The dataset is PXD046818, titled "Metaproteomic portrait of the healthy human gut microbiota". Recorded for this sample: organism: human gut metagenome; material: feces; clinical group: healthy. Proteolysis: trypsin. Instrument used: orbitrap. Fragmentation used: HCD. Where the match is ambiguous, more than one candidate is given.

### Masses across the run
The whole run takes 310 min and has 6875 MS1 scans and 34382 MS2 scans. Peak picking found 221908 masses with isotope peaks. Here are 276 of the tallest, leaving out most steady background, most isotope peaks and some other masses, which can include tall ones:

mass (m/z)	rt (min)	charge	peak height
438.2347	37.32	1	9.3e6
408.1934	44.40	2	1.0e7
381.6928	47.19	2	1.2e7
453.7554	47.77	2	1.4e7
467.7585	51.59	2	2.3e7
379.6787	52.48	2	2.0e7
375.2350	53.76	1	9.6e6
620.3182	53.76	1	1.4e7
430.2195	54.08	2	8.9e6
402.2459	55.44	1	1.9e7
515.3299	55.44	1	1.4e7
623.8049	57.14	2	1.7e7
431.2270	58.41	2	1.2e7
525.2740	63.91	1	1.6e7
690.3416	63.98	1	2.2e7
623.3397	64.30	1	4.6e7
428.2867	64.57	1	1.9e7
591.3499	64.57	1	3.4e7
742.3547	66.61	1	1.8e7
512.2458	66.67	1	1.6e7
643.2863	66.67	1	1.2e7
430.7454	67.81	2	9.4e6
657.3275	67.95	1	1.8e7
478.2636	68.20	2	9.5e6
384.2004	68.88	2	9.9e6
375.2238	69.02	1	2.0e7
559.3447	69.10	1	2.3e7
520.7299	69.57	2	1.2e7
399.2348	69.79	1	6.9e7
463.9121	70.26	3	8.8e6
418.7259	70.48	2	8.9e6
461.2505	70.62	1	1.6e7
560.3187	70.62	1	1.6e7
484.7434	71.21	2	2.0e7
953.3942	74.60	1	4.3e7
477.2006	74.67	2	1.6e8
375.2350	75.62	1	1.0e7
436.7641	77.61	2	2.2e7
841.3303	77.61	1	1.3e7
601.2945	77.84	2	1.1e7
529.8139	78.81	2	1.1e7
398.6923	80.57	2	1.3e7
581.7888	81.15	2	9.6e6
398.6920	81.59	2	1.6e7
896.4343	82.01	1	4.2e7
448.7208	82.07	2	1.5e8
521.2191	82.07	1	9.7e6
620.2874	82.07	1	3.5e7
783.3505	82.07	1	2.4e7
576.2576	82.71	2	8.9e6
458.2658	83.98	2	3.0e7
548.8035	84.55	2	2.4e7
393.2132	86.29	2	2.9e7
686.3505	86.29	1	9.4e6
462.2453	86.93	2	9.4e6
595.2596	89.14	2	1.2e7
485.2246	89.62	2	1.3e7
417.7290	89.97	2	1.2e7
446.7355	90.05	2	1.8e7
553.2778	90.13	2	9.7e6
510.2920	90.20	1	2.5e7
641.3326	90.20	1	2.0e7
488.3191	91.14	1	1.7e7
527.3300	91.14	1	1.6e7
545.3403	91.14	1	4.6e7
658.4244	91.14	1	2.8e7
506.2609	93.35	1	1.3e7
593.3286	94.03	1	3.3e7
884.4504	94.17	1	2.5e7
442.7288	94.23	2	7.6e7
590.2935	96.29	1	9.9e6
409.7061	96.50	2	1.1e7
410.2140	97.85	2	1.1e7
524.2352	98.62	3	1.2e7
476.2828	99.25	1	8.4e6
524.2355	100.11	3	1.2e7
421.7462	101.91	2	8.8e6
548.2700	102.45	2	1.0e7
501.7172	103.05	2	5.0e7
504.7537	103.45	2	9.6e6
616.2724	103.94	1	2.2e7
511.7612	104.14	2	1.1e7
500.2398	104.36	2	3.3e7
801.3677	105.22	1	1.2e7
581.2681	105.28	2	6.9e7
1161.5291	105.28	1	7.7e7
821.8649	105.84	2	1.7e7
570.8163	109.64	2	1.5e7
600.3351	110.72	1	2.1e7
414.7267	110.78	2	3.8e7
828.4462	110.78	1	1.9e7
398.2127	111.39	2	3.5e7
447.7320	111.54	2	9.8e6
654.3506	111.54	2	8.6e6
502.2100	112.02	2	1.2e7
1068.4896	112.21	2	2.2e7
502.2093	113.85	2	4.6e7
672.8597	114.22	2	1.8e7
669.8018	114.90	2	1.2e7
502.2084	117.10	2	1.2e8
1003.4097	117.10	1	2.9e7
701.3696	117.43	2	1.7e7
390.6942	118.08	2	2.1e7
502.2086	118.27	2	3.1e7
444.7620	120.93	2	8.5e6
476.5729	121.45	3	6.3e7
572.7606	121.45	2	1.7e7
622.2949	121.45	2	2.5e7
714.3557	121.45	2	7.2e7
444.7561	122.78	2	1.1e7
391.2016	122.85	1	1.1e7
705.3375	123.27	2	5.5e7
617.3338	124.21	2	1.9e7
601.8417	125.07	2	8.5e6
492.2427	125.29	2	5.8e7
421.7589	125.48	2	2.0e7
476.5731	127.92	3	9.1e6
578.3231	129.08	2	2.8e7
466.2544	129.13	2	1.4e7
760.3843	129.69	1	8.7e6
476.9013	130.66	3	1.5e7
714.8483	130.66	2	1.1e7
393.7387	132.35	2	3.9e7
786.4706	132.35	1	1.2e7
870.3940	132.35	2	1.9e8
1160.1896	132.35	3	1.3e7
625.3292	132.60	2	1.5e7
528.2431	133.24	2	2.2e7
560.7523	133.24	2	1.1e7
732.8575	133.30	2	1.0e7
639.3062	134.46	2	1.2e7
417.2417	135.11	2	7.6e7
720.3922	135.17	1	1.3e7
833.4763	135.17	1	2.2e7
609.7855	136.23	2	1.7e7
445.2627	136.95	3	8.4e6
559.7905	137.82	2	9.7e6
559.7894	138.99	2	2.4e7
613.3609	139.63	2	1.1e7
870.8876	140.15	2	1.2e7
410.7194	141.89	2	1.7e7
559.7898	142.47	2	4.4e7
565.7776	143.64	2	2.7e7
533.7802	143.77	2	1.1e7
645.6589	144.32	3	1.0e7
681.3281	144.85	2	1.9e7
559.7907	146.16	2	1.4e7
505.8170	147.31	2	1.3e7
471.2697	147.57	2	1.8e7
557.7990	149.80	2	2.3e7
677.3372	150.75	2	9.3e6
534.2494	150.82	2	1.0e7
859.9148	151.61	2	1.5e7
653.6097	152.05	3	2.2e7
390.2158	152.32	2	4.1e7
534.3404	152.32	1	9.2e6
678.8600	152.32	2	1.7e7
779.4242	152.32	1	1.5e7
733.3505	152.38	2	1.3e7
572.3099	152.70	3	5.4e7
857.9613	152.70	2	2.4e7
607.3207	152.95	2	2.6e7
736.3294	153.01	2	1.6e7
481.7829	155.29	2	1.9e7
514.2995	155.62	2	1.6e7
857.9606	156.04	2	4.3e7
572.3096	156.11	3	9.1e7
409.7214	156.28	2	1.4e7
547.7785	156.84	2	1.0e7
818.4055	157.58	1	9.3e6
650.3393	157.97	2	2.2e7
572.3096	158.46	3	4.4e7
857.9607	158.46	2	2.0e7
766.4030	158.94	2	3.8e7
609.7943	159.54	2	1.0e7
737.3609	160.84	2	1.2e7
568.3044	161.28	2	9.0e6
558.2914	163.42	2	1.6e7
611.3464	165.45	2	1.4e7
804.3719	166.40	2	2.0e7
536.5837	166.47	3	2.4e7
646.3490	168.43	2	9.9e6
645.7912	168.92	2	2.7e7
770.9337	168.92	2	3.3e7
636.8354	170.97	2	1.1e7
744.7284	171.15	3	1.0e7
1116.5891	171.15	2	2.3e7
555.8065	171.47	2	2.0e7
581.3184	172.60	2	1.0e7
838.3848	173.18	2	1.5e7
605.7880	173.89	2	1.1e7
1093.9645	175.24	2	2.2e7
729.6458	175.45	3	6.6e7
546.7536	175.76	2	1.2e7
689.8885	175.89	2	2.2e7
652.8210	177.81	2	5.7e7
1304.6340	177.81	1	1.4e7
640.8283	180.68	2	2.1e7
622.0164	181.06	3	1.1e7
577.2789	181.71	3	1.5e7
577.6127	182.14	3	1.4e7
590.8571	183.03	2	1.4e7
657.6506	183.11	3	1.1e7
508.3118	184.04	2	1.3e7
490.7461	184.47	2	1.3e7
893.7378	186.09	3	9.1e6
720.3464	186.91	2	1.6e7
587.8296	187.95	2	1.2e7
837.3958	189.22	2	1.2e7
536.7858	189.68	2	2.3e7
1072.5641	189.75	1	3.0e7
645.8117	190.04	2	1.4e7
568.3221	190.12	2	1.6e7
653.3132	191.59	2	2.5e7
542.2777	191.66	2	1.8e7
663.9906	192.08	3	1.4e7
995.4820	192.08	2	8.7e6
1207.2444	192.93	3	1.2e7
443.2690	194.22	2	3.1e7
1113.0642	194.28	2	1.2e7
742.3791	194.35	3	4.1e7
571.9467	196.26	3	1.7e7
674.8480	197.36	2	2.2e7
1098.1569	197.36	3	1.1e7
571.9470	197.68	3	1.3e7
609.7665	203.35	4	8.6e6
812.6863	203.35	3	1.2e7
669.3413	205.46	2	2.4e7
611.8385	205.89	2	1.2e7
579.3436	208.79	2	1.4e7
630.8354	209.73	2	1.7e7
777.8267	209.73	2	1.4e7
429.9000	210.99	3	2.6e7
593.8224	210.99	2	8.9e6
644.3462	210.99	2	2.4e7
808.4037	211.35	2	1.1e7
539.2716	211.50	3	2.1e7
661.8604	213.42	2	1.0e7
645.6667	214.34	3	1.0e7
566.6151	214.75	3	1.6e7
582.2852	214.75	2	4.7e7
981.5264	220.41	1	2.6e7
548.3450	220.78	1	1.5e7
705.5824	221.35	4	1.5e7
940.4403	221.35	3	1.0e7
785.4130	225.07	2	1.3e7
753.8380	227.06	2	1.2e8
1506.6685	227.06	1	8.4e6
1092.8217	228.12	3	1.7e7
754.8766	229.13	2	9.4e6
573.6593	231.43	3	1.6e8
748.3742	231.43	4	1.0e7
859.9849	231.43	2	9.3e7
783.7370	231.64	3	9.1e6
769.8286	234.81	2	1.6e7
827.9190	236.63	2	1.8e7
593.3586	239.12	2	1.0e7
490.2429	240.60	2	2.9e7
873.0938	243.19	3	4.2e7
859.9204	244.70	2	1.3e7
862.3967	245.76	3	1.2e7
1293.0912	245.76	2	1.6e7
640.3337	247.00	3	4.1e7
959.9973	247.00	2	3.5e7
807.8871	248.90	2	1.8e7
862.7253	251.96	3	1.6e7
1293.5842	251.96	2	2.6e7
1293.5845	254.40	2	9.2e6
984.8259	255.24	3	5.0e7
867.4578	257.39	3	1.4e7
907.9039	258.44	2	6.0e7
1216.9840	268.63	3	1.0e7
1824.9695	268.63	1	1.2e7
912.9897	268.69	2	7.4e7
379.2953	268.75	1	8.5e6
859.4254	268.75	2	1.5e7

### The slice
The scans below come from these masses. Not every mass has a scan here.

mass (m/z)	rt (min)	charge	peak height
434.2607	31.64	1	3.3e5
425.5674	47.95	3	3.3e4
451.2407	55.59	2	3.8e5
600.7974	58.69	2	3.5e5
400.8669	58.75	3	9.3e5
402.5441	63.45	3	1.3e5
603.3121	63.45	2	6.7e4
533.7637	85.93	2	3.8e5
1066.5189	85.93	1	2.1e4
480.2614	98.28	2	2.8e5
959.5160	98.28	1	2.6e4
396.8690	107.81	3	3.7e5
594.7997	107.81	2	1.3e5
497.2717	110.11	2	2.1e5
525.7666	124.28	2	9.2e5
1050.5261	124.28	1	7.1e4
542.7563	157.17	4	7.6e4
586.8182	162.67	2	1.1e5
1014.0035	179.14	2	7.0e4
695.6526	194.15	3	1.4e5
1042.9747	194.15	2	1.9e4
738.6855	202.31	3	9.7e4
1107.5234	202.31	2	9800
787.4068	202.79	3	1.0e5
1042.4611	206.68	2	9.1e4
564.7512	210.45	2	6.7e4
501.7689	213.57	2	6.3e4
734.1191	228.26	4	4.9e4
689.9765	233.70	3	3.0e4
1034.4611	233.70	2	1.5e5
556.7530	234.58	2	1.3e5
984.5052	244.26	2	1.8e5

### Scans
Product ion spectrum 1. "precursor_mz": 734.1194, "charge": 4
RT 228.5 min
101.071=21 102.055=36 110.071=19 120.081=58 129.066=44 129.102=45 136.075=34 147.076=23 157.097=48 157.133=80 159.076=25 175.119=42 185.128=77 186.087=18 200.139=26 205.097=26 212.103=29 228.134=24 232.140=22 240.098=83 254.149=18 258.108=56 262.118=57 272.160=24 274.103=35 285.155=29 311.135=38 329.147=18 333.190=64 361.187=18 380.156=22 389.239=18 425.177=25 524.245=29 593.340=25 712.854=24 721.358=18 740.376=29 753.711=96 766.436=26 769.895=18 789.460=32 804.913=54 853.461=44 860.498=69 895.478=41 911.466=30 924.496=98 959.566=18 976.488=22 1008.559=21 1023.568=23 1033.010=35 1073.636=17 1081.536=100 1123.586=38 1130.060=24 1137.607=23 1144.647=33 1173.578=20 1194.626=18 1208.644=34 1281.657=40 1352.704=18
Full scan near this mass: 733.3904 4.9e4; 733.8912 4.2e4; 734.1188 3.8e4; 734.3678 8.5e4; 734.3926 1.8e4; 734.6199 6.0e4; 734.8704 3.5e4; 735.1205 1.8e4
Candidate: FGGVQVSPPNENVAIHNPFRPWWER, 90%
Annotation: 101.07 is Imm-Q; 102.06 is Imm-E; 110.07 is Imm-H; 120.08 is Imm-F; 175.12 is y1; 205.10 is b2; 262.12 is b3; 285.16 is int. GVQ; 333.19 is a4; 361.19 is b4; 712.85 is y10^2+; 721.36 is y17^3+; 753.71 is y18^3+; 804.91 is y12^2+; 911.47 is y14^2+; 1033.01 is y16^2+; 1081.54 is y17^2+; 1130.06 is y18^2+

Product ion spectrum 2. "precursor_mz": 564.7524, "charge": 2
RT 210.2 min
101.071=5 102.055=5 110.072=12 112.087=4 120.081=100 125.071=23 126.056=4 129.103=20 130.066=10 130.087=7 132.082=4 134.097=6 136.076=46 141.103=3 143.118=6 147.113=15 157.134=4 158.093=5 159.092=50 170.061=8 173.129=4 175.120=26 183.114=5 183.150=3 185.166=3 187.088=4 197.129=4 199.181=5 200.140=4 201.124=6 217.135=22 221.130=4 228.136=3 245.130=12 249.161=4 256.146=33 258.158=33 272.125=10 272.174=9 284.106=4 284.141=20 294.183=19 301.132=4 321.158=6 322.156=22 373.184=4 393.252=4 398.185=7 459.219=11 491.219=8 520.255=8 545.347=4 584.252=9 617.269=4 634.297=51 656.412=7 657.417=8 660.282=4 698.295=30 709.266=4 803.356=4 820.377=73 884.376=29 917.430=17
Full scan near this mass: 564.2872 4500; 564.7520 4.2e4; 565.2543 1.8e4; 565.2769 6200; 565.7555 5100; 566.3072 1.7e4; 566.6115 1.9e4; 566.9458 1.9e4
Candidate: FPWNFDM[Oxidation]R, 99%
Annotation: 112.09 is Imm-R-17; 120.08 is Imm-F; 158.09 is y1-17; 159.09 is Imm-W; 175.12 is y1; 217.14 is a2; 245.13 is b2; 258.16 is y2-64; 322.16 is y2; 373.18 is y3-64; 398.19 is int. PWN; 459.22 is y7-64^2+; 491.22 is y7^2+; 520.26 is y4-64; 584.25 is y4; 634.30 is y5-64; 660.28 is int. PWNFD; 698.30 is y5; 820.38 is y6-64; 884.38 is y6; 917.43 is y7-64

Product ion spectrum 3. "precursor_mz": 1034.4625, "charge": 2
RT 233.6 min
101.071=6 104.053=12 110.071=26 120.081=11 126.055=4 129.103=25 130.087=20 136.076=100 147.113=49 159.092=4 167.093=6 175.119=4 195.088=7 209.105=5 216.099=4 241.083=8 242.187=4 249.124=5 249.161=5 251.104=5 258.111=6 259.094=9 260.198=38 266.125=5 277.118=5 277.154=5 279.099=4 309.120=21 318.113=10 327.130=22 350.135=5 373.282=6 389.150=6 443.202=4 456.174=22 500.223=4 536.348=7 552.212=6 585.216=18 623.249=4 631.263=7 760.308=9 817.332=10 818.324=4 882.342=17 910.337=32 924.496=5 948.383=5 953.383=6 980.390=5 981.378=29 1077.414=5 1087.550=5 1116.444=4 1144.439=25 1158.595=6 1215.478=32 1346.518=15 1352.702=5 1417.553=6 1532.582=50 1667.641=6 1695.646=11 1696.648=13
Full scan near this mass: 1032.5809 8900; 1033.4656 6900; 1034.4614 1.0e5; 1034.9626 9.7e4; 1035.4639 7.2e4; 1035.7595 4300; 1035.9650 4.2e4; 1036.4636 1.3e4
Candidate: [Gln->pyro-Glu]-QSQEEMGHAYAMADYIIK, 99%
Annotation: 101.07 is Imm-Q; 104.05 is Imm-M; 110.07 is Imm-H; 129.10 is y1-18; 130.09 is y1-17; 136.08 is Imm-Y; 147.11 is y1; 167.09 is int. GH-28; 195.09 is int. GH; 209.11 is int. HA; 216.10 is int. SQ; 241.08 is int. EE-18; 242.19 is y2-18; 249.16 is int. YI-28; 251.10 is int. DY-28; 258.11 is int. QE; 259.09 is int. EE; 260.20 is y2; 266.13 is int. GHA; 277.15 is int. YI; 279.10 is int. DY; 309.12 is b3-18; 318.11 is int. EMG; 327.13 is b3; 350.14 is int. ADY; 373.28 is y3; 389.15 is int. AMAD; 443.20 is int. HAYA; 456.17 is b4; 536.35 is y4; 585.22 is b5; 882.34 is a8; 910.34 is b8; 924.50 is y8; 953.38 is a9; 981.38 is b9; 1087.55 is y9; 1116.44 is a10; 1144.44 is b10; 1158.60 is y10; 1215.48 is b11; 1346.52 is b12; 1417.55 is b13; 1532.58 is b14; 1667.64 is a15; 1695.65 is b15; 1696.65 is b15 M+1

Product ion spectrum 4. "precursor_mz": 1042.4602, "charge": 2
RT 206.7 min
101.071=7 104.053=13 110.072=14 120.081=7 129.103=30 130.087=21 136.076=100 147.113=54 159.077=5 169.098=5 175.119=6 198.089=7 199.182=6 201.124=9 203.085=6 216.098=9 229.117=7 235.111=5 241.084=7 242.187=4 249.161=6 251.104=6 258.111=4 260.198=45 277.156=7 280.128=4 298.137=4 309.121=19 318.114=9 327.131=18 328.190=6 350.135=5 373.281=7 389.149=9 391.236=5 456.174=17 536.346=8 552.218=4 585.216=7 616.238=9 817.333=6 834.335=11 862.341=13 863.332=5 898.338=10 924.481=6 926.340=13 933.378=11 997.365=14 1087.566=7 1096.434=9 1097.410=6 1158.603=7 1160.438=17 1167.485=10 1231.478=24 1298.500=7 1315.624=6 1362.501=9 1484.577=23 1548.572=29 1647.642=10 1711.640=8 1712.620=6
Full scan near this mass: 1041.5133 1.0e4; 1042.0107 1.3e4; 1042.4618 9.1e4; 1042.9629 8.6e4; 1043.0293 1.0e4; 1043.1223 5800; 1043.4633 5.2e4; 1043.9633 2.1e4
Relative to scan 3, the neutral mass is about 16.00 Da heavier. Shared peaks include that scan's b5, y1, y2, y3, y4, y8, y9 and y10. Moved by the same mass: that scan's b8 to 926.34, b9 to 997.37, b10 to 1160.44, b11 to 1231.48, b12 to 1362.50.
Candidate: [Gln->pyro-Glu]-QSQEEM[Oxidation]GHAYAMADYIIK, 99%
Annotation: 101.07 is Imm-Q; 104.05 is Imm-M; 110.07 is Imm-H; 129.10 is y1-18; 130.09 is y1-17; 136.08 is Imm-Y; 147.11 is y1; 198.09 is int. SQ-18; 203.09 is int. AM; 216.10 is int. SQ; 235.11 is int. AY; 242.19 is y2-18; 249.16 is int. YI-28; 258.11 is int. QE; 260.20 is y2; 277.16 is int. YI; 309.12 is b3-18; 318.11 is int. MAD; 327.13 is b3; 350.14 is int. ADY; 373.28 is y3; 389.15 is int. AMAD; 456.17 is b4; 536.35 is y4; 585.22 is b5; 616.24 is b11^2+; 898.34 is a8; 924.48 is y8; 926.34 is b8; 933.38 is b9-64; 997.37 is b9; 1087.57 is y9; 1096.43 is b10-64; 1158.60 is y10; 1160.44 is b10; 1231.48 is b11; 1362.50 is b12; 1484.58 is b14-64; 1548.57 is b14; 1647.64 is b15-64; 1711.64 is b15

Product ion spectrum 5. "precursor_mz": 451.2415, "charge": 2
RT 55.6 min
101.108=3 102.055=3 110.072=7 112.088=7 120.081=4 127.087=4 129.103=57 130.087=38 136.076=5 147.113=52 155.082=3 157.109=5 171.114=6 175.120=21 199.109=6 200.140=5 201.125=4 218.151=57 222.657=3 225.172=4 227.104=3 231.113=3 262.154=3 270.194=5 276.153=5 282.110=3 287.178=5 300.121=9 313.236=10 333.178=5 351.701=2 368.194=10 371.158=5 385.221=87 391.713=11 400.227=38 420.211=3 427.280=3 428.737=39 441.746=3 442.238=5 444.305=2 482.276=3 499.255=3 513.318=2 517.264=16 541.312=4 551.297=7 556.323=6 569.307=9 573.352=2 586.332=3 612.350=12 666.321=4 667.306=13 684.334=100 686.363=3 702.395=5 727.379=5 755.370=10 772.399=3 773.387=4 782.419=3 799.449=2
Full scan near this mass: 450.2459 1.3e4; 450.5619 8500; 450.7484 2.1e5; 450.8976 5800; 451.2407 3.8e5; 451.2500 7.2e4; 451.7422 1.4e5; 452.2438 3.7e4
Candidate: RLDPSDAK, 99%
Annotation: 101.11 is Imm-K; 112.09 is Imm-R-17; 129.10 is y1-18; 130.09 is y1-17; 147.11 is y1; 200.14 is y2-18; 201.13 is y2-17; 218.15 is y2; 270.19 is b2; 276.15 is b5-18^2+; 282.11 is int. DPS-18; 300.12 is int. DPS; 333.18 is y3; 368.19 is b3-17; 371.16 is int. PSDA; 385.22 is b3; 420.21 is y4; 442.24 is precursor-18^2+; 482.28 is b4; 499.26 is y5-18; 517.26 is y5; 541.31 is a5; 551.30 is b5-18; 569.31 is b5; 666.32 is b6-18; 667.31 is b6-17; 684.33 is b6; 727.38 is a7; 755.37 is b7

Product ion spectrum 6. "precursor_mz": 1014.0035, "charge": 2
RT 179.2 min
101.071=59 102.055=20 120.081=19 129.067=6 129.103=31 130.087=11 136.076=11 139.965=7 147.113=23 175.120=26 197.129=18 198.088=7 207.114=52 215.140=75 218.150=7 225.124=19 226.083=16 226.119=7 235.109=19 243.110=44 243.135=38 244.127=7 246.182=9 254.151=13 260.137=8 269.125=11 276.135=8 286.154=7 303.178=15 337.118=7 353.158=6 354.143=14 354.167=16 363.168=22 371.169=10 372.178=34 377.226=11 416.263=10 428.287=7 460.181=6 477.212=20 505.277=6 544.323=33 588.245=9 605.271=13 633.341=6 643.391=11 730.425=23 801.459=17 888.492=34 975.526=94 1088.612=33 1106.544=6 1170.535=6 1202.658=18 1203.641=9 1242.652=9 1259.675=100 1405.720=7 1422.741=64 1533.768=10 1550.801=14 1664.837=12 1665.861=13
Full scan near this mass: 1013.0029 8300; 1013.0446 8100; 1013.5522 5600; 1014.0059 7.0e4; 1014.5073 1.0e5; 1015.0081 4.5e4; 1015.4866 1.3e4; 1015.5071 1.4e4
Candidate: SFQNQYGNISSASVGAIQR, 99%
Annotation: 101.07 is Imm-Q; 120.08 is Imm-F; 129.07 is int. GA; 136.08 is Imm-Y; 175.12 is y1; 207.11 is a2; 235.11 is b2; 243.11 is int. QN; 276.14 is int. FQ; 286.15 is y2-17; 303.18 is y2; 363.17 is b3; 371.17 is int. QNQ; 416.26 is y3; 460.18 is b4-17; 477.21 is b4; 544.32 is y5; 588.25 is b5-17; 605.27 is b5; 643.39 is y6; 730.43 is y7; 801.46 is y8; 888.49 is y9; 975.53 is y10; 1088.61 is y11; 1202.66 is y12; 1242.65 is y13-17; 1259.68 is y13; 1405.72 is y14-17; 1422.74 is y14; 1533.77 is y15-17; 1550.80 is y15; 1664.84 is y16

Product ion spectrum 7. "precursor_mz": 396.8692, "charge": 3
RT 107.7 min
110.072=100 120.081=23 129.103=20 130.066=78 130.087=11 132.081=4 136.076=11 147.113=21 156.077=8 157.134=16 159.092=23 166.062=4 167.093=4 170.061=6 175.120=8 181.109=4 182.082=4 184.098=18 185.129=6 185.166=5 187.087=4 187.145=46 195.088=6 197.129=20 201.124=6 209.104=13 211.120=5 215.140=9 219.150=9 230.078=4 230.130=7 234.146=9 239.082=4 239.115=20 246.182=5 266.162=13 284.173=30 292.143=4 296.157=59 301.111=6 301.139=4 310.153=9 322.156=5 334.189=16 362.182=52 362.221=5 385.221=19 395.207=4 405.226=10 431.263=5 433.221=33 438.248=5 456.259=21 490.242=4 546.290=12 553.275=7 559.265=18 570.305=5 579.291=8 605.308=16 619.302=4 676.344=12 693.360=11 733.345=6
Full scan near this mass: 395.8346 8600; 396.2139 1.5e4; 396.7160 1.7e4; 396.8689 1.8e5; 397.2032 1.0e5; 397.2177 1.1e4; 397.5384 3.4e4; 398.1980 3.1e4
Candidate: [Gln->pyro-Glu]-QLHAWNATHK, 99%
Annotation: 110.07 is Imm-H; 129.10 is y1-18; 130.09 is y1-17; 147.11 is y1; 159.09 is Imm-W; 181.11 is int. HA-28; 197.13 is a2; 209.10 is int. HA; 211.12 is int. TH-28; 239.12 is int. TH; 266.16 is y2-18; 284.17 is y2; 310.15 is b5^2+; 334.19 is a3; 362.18 is b3; 385.22 is y3; 405.23 is a4; 433.22 is b4; 438.25 is y4-18; 456.26 is y4; 553.28 is y5-17; 570.31 is y5; 619.30 is b5; 733.35 is b6

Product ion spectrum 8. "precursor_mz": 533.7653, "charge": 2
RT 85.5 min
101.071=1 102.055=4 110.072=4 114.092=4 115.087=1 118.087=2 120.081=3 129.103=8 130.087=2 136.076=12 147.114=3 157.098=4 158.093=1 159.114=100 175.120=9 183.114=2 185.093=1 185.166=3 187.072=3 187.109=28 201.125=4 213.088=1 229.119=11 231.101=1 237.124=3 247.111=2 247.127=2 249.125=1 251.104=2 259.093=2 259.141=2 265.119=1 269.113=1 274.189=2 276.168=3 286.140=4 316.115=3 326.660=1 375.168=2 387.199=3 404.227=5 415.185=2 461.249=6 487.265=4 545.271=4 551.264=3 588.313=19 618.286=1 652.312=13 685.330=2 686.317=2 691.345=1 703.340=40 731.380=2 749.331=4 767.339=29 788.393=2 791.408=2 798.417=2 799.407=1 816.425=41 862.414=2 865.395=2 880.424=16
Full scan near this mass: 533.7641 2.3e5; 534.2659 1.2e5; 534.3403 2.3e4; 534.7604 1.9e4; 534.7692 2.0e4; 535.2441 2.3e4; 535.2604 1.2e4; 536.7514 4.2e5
Candidate: SVIDTM[Oxidation]QTR, 99%
Annotation: 101.07 is Imm-Q; 158.09 is y1-17; 159.11 is a2; 175.12 is y1; 187.11 is b2; 201.13 is int. ID-28; 229.12 is int. ID; 259.14 is y2-17; 276.17 is y2; 326.66 is y5^2+; 375.17 is y6-18^2+; 387.20 is y3-17; 404.23 is y3; 487.27 is y4-64; 551.26 is y4; 588.31 is y5-64; 652.31 is y5; 703.34 is y6-64; 749.33 is y6-18; 767.34 is y6; 816.43 is y7-64; 862.41 is y7-18; 880.42 is y7

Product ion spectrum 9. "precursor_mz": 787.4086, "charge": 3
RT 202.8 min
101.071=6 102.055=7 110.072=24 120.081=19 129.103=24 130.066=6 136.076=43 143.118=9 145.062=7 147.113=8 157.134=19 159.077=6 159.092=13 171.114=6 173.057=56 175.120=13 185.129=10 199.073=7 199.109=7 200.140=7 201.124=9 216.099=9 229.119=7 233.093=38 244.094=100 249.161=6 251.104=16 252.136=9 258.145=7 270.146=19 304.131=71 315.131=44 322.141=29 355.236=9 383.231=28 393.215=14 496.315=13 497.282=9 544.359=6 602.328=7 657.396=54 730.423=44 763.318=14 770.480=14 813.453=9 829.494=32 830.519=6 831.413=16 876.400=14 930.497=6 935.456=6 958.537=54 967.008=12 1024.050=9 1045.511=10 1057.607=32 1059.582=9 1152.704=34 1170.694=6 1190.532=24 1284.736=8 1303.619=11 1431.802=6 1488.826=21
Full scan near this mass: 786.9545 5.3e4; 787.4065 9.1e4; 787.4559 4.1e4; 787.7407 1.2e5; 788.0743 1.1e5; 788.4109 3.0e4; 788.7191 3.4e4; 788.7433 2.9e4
Candidate: DGAALGYSHGFNIVEVGEQIRK, 99%
Annotation: 101.07 is Imm-Q; 102.06 is Imm-E; 110.07 is Imm-H; 120.08 is Imm-F; 129.10 is y1-18; 136.08 is Imm-Y; 143.12 is int. LG-28; 145.06 is a2; 147.11 is y1; 157.13 is int. AL-28; 171.11 is int. LG; 173.06 is b2; 185.13 is int. AL; 200.14 is y3-17^2+; 201.12 is int. VE-28; 216.10 is a3; 229.12 is int. VE; 233.09 is int. YS-18; 244.09 is b3; 251.10 is int. YS; 315.13 is b4; 544.36 is y4; 730.42 is y6; 813.45 is y14^2+; 829.49 is y7; 958.54 is y8; 967.01 is y17^2+; 1057.61 is y9; 1170.69 is y10; 1190.53 is b12; 1284.74 is y11; 1303.62 is b13; 1431.80 is y12; 1488.83 is y13

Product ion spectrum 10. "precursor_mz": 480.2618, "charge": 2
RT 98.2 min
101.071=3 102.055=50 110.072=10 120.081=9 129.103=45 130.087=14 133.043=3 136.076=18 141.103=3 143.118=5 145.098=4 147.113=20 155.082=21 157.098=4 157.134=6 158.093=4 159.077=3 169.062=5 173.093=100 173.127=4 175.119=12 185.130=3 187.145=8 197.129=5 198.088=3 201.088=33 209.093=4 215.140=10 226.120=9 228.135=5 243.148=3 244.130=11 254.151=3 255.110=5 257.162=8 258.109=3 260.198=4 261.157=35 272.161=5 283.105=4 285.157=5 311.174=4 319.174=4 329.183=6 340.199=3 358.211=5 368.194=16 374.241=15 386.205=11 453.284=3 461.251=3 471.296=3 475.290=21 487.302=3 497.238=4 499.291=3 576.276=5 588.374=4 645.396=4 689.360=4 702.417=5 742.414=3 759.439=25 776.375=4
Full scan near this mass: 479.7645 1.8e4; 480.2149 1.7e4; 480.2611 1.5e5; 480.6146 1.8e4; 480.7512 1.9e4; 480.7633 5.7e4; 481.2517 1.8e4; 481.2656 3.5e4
Candidate: AEGGGLTLNK, 99%
Annotation: 102.06 is Imm-E; 129.10 is y1-18; 130.09 is y1-17; 147.11 is y1; 173.09 is a2; 187.15 is int. LT-28; 197.13 is int. LT-18; 201.09 is b2; 215.14 is int. LT; 228.14 is int. LN; 243.15 is y2-18; 244.13 is y2-17; 254.15 is int. GLT-18; 258.11 is b3; 261.16 is y2; 272.16 is int. GLT; 285.16 is int. GGGL; 311.17 is int. TLN-18; 329.18 is int. TLN; 374.24 is y3; 475.29 is y4; 588.37 is y5; 645.40 is y6; 702.42 is y7; 742.41 is y8-17; 759.44 is y8

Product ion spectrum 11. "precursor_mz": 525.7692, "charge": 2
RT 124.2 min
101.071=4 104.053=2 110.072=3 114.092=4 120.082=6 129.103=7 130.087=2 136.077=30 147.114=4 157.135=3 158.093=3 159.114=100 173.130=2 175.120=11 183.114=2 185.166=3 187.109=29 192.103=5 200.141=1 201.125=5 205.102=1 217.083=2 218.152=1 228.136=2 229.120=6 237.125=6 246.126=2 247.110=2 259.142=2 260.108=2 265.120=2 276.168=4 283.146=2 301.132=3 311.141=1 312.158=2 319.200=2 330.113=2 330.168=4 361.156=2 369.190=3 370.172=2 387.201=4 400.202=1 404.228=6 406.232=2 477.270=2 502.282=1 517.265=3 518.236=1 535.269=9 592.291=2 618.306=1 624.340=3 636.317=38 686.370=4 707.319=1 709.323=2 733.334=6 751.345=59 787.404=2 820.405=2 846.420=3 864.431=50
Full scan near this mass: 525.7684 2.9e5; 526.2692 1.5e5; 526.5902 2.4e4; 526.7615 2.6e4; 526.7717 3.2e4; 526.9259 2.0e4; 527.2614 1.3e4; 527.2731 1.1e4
Relative to scan 8, this peptide measures about 15.99 Da lighter. The peaks in common include that scan's b2, y1, y2 and y3. Moved by the same mass: that scan's y4 to 535.27, y5 to 636.32, y6 to 751.35, y7 to 864.43.
Candidate: SVIDTMQTR, 99%
Annotation: 101.07 is Imm-Q; 104.05 is Imm-M; 158.09 is y1-17; 159.11 is a2; 175.12 is y1; 187.11 is b2; 201.13 is int. ID-28; 217.08 is int. DT; 229.12 is int. ID; 259.14 is y2-17; 260.11 is int. MQ; 276.17 is y2; 312.16 is int. IDT-18; 330.17 is int. IDT; 361.16 is int. TMQ; 387.20 is y3-17; 404.23 is y3; 535.27 is y4; 618.31 is y5-18; 636.32 is y5; 733.33 is y6-18; 751.35 is y6; 846.42 is y7-18; 864.43 is y7

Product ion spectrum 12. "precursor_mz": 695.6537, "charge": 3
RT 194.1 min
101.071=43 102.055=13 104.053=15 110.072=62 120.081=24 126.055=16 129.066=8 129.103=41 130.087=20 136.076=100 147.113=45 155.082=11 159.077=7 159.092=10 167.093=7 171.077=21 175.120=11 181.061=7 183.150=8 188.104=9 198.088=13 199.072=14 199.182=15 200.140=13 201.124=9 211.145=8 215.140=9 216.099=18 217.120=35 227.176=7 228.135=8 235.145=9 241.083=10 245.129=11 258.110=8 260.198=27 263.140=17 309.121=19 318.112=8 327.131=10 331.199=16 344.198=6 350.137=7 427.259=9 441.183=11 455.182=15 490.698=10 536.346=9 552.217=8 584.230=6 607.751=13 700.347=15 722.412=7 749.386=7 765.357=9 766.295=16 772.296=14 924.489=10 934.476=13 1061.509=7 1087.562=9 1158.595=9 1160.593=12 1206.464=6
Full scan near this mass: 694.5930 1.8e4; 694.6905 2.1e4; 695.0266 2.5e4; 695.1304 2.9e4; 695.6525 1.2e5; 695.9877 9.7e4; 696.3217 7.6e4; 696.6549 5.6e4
Relative to scan 3, the neutral mass is about 17.03 Da heavier. The peaks in common include that scan's y1, y2, y4, y8, y9 and y10.
Candidate: QSQEEMGHAYAMADYIIK, 90%
Annotation: 101.07 is a1; 102.06 is Imm-E; 104.05 is Imm-M; 110.07 is Imm-H; 129.10 is y1-18; 130.09 is y1-17; 136.08 is Imm-Y; 147.11 is y1; 188.10 is a2; 198.09 is b2-18; 199.07 is b2-17; 199.18 is int. II-28; 216.10 is b2; 227.18 is int. II; 258.11 is int. QE; 260.20 is y2; 318.11 is int. EMG; 327.13 is b3-17; 350.14 is int. ADY; 490.70 is b9-18^2+; 536.35 is y4; 584.23 is b5-18; 607.75 is b11-18^2+; 722.41 is y6; 772.30 is b7-18; 924.49 is y8; 1087.56 is y9; 1158.60 is y10

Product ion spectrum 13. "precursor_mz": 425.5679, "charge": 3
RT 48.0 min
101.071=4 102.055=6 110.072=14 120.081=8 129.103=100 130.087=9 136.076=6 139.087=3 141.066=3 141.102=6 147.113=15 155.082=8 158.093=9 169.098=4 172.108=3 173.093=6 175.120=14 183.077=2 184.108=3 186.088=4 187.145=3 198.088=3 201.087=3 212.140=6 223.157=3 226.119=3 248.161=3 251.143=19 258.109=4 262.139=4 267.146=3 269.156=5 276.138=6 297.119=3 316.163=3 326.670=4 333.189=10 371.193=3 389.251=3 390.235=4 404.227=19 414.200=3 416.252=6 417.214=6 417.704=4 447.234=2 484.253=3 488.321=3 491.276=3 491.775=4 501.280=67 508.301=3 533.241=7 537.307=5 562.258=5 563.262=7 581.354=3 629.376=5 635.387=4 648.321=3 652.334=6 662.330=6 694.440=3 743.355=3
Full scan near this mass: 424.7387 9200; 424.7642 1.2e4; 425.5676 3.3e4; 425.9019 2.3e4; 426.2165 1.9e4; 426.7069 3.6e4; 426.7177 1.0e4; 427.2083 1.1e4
Candidate: M[Oxidation]KQEIKPATGR, 98%
Annotation: 101.07 is Imm-Q; 102.06 is Imm-E; 158.09 is y1-17; 175.12 is y1; 212.14 is b2-64; 251.14 is y5^2+; 276.14 is b2; 316.16 is y3-17; 333.19 is y3; 371.19 is int. QEI; 404.23 is y4; 484.25 is y5-17; 491.28 is y9-18^2+; 491.78 is y9-17^2+; 501.28 is y5; 533.24 is b4; 629.38 is y6

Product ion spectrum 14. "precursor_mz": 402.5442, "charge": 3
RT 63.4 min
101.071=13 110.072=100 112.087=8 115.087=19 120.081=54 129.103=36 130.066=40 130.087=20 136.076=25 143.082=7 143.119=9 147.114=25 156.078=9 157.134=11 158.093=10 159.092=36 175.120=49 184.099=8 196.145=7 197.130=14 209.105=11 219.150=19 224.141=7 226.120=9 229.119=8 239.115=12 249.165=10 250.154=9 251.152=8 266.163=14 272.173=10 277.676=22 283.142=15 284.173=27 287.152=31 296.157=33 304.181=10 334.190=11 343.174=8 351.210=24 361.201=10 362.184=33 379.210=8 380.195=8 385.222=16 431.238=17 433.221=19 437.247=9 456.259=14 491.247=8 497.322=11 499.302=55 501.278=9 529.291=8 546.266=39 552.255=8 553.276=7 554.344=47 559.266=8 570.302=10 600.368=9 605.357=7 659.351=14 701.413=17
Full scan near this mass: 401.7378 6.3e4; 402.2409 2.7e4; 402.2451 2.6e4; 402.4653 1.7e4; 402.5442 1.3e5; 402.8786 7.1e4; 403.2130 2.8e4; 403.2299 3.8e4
Compared with scan 7, the neutral mass is about 17.03 Da heavier. Shared peaks include scan 7's y1, y2, y3, y4 and y5. Moved by the same mass: that scan's b3 to 379.21.
Candidate: QLHAWNATHK, 99%
Annotation: 101.07 is a1; 110.07 is Imm-H; 129.10 is y1-18; 130.09 is y1-17; 147.11 is y1; 159.09 is Imm-W; 224.14 is b2-18; 266.16 is y2-18; 284.17 is y2; 361.20 is b3-18; 362.18 is b3-17; 379.21 is b3; 385.22 is y3; 433.22 is b4-17; 456.26 is y4; 553.28 is y5-17; 570.30 is y5

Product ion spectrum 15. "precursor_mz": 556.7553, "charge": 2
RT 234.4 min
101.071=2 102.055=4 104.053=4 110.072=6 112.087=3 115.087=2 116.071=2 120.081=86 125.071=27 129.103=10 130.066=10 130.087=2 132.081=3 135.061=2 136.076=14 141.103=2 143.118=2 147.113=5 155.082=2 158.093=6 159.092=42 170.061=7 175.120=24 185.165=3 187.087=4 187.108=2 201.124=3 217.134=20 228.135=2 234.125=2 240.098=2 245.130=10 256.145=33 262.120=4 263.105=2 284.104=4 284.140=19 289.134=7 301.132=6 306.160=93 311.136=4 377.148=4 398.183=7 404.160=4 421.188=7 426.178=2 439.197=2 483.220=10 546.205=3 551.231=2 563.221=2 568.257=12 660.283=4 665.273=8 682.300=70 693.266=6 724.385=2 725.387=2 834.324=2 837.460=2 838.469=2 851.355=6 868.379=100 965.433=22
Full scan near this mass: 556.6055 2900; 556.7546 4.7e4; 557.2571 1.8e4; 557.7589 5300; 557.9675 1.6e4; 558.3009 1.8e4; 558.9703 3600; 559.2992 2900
Compared with scan 2, the neutral mass is about 15.99 Da lighter. Recurring here: that scan's b2 and y1. Moved by the same mass, divided by the ion's charge: scan 2's y2 to 306.16, y4 to 568.26, y5 to 682.30, y6 to 868.38, y7^2+ to 483.22.
Candidate: FPWNFDMR, 99%
Annotation: 104.05 is Imm-M; 112.09 is Imm-R-17; 120.08 is Imm-F; 158.09 is y1-17; 159.09 is Imm-W; 175.12 is y1; 217.13 is a2; 234.13 is int. NF-28; 245.13 is b2; 256.15 is int. PW-28; 262.12 is int. NF; 263.11 is int. FD; 284.14 is int. PW; 289.13 is y2-17; 301.13 is int. WN; 306.16 is y2; 377.15 is int. NFD; 398.18 is int. PWN; 404.16 is y3-17; 421.19 is y3; 426.18 is y6-17^2+; 483.22 is y7^2+; 551.23 is y4-17; 568.26 is y4; 660.28 is int. PWNFD; 665.27 is y5-17; 682.30 is y5; 851.36 is y6-17; 868.38 is y6; 965.43 is y7

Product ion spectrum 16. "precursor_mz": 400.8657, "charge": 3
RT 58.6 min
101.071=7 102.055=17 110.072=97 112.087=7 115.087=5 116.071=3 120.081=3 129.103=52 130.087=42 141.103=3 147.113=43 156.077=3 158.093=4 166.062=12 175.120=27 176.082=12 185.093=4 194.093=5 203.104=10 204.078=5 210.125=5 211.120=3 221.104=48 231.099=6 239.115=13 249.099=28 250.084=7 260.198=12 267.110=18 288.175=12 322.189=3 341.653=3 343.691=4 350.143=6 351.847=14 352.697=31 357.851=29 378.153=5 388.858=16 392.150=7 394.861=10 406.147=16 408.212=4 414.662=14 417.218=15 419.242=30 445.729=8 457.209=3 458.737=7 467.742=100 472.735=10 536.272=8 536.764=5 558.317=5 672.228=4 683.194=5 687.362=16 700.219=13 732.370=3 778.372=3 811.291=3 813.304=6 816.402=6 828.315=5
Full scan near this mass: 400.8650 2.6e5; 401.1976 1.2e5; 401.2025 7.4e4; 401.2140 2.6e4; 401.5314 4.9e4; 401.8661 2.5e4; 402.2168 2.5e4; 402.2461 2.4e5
Candidate: EHTEERPFR, 99%
Annotation: 102.06 is a1; 110.07 is Imm-H; 112.09 is Imm-R-17; 120.08 is Imm-F; 158.09 is y1-17; 175.12 is y1; 203.10 is int. TE-28; 210.13 is y3^2+; 231.10 is int. TE; 239.12 is a2; 267.11 is b2; 288.18 is y4^2+; 322.19 is y2; 343.69 is y5-18^2+; 350.14 is b3-18; 352.70 is y5^2+; 357.85 is y8^3+; 394.86 is precursor-18^3+; 408.21 is y6-18^2+; 417.22 is y6^2+; 419.24 is y3; 458.74 is y7-18^2+; 467.74 is y7^2+; 536.27 is y8^2+; 558.32 is y4-17; 687.36 is y5-17; 816.40 is y6-17

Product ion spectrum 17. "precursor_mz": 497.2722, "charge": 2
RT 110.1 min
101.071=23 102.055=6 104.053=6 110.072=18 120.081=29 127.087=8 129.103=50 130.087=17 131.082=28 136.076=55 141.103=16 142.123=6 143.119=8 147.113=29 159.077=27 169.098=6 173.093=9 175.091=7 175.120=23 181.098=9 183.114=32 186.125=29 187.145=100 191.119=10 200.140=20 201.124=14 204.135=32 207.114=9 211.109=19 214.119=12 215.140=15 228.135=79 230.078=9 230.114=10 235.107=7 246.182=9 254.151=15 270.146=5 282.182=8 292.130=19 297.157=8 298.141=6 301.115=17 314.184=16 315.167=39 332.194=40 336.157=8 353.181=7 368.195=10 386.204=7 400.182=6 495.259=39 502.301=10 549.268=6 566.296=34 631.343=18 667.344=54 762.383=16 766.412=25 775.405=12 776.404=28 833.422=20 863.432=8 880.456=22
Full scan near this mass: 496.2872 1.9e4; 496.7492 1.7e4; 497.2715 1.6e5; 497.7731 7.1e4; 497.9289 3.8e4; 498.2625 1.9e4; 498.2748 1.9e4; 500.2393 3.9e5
Candidate: INVTAYQGK, 99%
Annotation: 101.07 is Imm-Q; 129.10 is y1-18; 130.09 is y1-17; 136.08 is Imm-Y; 147.11 is y1; 173.09 is int. TA; 183.11 is int. VT-18; 186.13 is y2-18; 200.14 is a2; 201.12 is int. VT; 204.14 is y2; 207.11 is int. AY-28; 211.11 is b2-17; 214.12 is int. NV; 228.14 is b2; 235.11 is int. AY; 292.13 is int. YQ; 314.18 is y3-18; 315.17 is y3-17; 332.19 is y3; 336.16 is int. TAY; 386.20 is int. NVTA; 495.26 is y4; 549.27 is y5-17; 566.30 is y5; 667.34 is y6; 766.41 is y7; 863.43 is y8-17; 880.46 is y8

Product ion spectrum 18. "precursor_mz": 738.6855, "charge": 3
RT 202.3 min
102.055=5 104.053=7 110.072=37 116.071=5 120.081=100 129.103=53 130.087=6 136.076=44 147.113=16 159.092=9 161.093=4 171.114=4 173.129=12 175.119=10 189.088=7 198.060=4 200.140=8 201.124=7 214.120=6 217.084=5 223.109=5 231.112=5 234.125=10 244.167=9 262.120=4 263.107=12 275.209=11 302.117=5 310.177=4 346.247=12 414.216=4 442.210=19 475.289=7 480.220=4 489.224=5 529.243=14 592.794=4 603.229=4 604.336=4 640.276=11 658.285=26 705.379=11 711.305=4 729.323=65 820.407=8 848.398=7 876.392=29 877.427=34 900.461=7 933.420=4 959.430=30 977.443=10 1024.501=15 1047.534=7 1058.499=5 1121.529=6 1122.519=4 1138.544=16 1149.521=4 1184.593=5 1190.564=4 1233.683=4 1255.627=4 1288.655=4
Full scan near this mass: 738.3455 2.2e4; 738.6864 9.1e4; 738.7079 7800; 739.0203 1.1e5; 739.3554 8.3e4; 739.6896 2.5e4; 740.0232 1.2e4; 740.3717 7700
Candidate: [Formyl]-LYHSEAFTVNFGDTEEAKK, 85%
Annotation: 102.06 is Imm-E; 110.07 is Imm-H; 120.08 is Imm-F; 129.10 is y1-18; 130.09 is y1-17; 136.08 is Imm-Y; 147.11 is y1; 173.13 is int. TV-28; 189.09 is int. SE-28; 200.14 is int. AK; 201.12 is int. TV; 214.12 is int. VN; 217.08 is int. SE; 234.13 is int. NF-28; 262.12 is int. NF; 275.21 is y2; 346.25 is y3; 414.22 is a3; 442.21 is b3; 475.29 is y4; 480.22 is b8-18^2+; 489.22 is b8^2+; 529.24 is b4; 604.34 is y5; 640.28 is b5-18; 658.29 is b5; 705.38 is y6; 729.32 is b6; 820.41 is y7; 848.40 is a7; 876.39 is b7; 877.43 is y8; 959.43 is b8-18; 977.44 is b8; 1024.50 is y9; 1058.50 is b9-18; 1138.54 is y10; 1190.56 is b10

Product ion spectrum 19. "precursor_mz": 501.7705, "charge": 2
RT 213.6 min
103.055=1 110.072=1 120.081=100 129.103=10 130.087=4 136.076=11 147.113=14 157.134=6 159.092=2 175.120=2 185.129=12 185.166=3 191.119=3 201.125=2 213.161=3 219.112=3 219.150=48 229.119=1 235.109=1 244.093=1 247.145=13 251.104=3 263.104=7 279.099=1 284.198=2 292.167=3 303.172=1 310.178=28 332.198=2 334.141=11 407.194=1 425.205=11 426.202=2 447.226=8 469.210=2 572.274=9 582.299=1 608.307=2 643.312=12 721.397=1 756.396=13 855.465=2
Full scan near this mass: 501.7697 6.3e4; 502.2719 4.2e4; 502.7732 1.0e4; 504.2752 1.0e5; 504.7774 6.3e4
Candidate: FVLAFDYK, 99%
Annotation: 120.08 is Imm-F; 129.10 is y1-18; 130.09 is y1-17; 136.08 is Imm-Y; 147.11 is y1; 157.13 is int. LA-28; 185.13 is int. LA; 185.17 is int. VL-28; 191.12 is int. AF-28; 213.16 is int. VL; 219.11 is int. AF; 219.15 is a2; 235.11 is int. FD-28; 247.15 is b2; 251.10 is int. DY-28; 263.10 is int. FD; 279.10 is int. DY; 284.20 is int. VLA; 292.17 is y2-18; 310.18 is y2; 332.20 is int. LAF; 334.14 is int. AFD; 407.19 is y3-18; 425.21 is y3; 447.23 is int. LAFD; 572.27 is y4; 643.31 is y5; 756.40 is y6; 855.47 is y7

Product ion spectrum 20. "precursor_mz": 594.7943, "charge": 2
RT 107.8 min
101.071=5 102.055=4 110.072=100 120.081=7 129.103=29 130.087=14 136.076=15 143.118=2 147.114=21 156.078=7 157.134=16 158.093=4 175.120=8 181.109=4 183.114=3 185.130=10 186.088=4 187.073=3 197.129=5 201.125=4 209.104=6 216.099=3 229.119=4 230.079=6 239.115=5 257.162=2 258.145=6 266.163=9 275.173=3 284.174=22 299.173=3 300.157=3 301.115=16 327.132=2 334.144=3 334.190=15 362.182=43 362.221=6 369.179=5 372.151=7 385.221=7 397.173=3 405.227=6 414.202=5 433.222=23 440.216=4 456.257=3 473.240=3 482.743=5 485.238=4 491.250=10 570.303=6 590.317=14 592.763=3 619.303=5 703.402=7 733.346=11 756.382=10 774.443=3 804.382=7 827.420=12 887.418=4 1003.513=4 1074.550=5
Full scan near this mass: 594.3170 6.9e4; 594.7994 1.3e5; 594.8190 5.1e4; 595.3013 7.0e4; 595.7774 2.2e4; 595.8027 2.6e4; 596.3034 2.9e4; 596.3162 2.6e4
Same neutral mass as scan 7, in a different charge state and at about the same time. The peaks in common include that scan's b4, b5, b6, y1, y2, y3, y4 and y5.
Candidate: [Gln->pyro-Glu]-QLHAWNATHK, 90%
Annotation: 101.07 is Imm-Q; 110.07 is Imm-H; 129.10 is y1-18; 130.09 is y1-17; 147.11 is y1; 158.09 is int. NA-28; 181.11 is int. HA-28; 186.09 is int. NA; 197.13 is a2; 209.10 is int. HA; 239.12 is int. TH; 266.16 is y2-18; 284.17 is y2; 334.19 is a3; 362.18 is b3; 385.22 is y3; 405.23 is a4; 433.22 is b4; 456.26 is y4; 482.74 is y8^2+; 570.30 is y5; 619.30 is b5; 733.35 is b6; 756.38 is y6; 804.38 is b7; 827.42 is y7; 887.42 is b8-18

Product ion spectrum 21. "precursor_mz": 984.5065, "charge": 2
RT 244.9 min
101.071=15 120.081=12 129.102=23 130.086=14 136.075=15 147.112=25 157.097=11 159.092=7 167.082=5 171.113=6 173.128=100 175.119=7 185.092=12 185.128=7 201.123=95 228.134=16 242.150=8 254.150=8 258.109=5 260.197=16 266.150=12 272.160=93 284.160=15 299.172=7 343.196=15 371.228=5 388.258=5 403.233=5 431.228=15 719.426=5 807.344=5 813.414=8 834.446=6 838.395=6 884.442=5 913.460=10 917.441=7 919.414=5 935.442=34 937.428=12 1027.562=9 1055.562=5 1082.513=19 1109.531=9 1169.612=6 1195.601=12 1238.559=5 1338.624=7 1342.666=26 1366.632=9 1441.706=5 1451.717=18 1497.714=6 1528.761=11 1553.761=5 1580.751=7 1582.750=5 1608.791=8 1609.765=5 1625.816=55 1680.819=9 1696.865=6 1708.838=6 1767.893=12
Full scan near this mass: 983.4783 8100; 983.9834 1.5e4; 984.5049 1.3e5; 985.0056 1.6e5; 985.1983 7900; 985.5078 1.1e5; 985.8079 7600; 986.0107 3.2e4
Candidate: no confident match

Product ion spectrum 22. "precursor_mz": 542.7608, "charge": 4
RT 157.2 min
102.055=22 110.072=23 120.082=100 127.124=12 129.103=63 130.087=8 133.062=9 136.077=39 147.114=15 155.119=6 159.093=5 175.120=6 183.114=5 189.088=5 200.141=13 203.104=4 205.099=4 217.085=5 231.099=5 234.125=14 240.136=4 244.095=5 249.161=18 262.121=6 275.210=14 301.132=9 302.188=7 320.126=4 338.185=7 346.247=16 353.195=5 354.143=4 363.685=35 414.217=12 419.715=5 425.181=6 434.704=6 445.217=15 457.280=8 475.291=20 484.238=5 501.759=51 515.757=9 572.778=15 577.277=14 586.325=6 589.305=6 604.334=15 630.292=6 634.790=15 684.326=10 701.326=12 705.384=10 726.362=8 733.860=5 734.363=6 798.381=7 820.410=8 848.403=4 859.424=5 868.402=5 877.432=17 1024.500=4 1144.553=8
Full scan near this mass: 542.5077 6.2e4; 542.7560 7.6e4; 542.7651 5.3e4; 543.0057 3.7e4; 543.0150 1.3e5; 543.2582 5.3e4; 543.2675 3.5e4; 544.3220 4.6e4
Relative to scan 18, this peptide measures about 46.02 Da lighter. Shared peaks include that scan's y2, y3, y4, y5, y6, y7, y8 and y9. Shifted by that mass: that scan's b10 to 1144.55.
Candidate: LYHSEAFT[Dehydrated]VNFGDTEEAKK, 85%
Annotation: 102.06 is Imm-E; 110.07 is Imm-H; 120.08 is Imm-F; 129.10 is y1-18; 130.09 is y1-17; 136.08 is Imm-Y; 147.11 is y1; 155.12 is int. T[Dehydrated]V-28; 183.11 is int. T[Dehydrated]V; 189.09 is int. SE-28; 200.14 is int. AK; 203.10 is int. TE-28; 205.10 is int. FG; 217.09 is int. SE; 231.10 is int. TE; 234.13 is int. NF-28; 249.16 is a2; 262.12 is int. NF; 275.21 is y2; 301.13 is int. YH; 320.13 is int. FGD; 346.25 is y3; 353.20 is y6^2+; 354.14 is int. HSE; 414.22 is b3; 425.18 is int. HSEA; 457.28 is y4-18; 475.29 is y4; 515.76 is b9^2+; 572.78 is b10^2+; 586.33 is y5-18; 604.33 is y5; 630.29 is b5; 701.33 is b6; 705.38 is y6; 734.36 is y13^2+; 820.41 is y7; 848.40 is b7; 859.42 is y8-18; 877.43 is y8; 1024.50 is y9; 1144.55 is b10

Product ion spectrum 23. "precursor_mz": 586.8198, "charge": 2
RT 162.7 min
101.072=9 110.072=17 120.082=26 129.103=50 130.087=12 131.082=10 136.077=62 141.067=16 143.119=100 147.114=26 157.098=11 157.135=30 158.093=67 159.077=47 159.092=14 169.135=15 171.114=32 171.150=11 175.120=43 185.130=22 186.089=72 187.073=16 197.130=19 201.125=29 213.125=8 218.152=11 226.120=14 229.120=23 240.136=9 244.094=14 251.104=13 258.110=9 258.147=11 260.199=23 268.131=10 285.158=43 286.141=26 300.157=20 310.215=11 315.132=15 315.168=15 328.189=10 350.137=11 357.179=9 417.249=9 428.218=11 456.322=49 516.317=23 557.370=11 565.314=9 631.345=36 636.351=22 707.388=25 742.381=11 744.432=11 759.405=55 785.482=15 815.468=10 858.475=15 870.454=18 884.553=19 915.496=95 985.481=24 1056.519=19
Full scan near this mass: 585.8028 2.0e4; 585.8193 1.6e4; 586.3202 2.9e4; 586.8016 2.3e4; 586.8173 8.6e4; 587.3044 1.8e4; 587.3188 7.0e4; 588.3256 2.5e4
Candidate: TGVGVQDVLER, 99%
Annotation: 101.07 is Imm-Q; 131.08 is a2; 141.07 is b2-18; 158.09 is y1-17; 159.08 is b2; 175.12 is y1; 240.14 is b3-18; 258.15 is b3; 285.16 is int. GVQ; 315.17 is b4; 328.19 is int. DVL; 417.25 is y3; 516.32 is y4; 631.35 is y5; 742.38 is y6-17; 759.41 is y6; 858.48 is y7; 915.50 is y8

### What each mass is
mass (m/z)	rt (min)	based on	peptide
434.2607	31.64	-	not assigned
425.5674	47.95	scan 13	M[Oxidation]KQEIKPATGR
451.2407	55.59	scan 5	RLDPSDAK
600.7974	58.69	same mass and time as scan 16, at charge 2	EHTEERPFR
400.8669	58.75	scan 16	EHTEERPFR
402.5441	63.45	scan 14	QLHAWNATHK
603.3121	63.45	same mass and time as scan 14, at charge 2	QLHAWNATHK
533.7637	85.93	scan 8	SVIDTM[Oxidation]QTR
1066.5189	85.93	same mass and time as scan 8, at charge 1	SVIDTM[Oxidation]QTR
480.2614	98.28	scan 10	AEGGGLTLNK
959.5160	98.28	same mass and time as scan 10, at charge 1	AEGGGLTLNK
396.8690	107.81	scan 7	[Gln->pyro-Glu]-QLHAWNATHK
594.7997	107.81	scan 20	[Gln->pyro-Glu]-QLHAWNATHK
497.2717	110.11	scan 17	INVTAYQGK
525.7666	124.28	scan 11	SVIDTMQTR
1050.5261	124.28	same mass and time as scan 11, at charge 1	SVIDTMQTR
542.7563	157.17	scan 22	LYHSEAFT[Dehydrated]VNFGDTEEAKK
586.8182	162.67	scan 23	TGVGVQDVLER
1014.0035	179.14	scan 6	SFQNQYGNISSASVGAIQR
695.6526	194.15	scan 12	QSQEEMGHAYAMADYIIK
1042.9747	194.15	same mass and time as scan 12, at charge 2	QSQEEMGHAYAMADYIIK
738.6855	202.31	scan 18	[Formyl]-LYHSEAFTVNFGDTEEAKK
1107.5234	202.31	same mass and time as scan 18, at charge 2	[Formyl]-LYHSEAFTVNFGDTEEAKK
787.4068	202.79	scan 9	DGAALGYSHGFNIVEVGEQIRK
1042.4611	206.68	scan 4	[Gln->pyro-Glu]-QSQEEM[Oxidation]GHAYAMADYIIK
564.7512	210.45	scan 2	FPWNFDM[Oxidation]R
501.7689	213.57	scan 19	FVLAFDYK
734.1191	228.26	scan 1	FGGVQVSPPNENVAIHNPFRPWWER
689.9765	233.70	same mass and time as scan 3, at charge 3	[Gln->pyro-Glu]-QSQEEMGHAYAMADYIIK
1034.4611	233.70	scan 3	[Gln->pyro-Glu]-QSQEEMGHAYAMADYIIK
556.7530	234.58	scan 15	FPWNFDMR
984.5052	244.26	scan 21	not assigned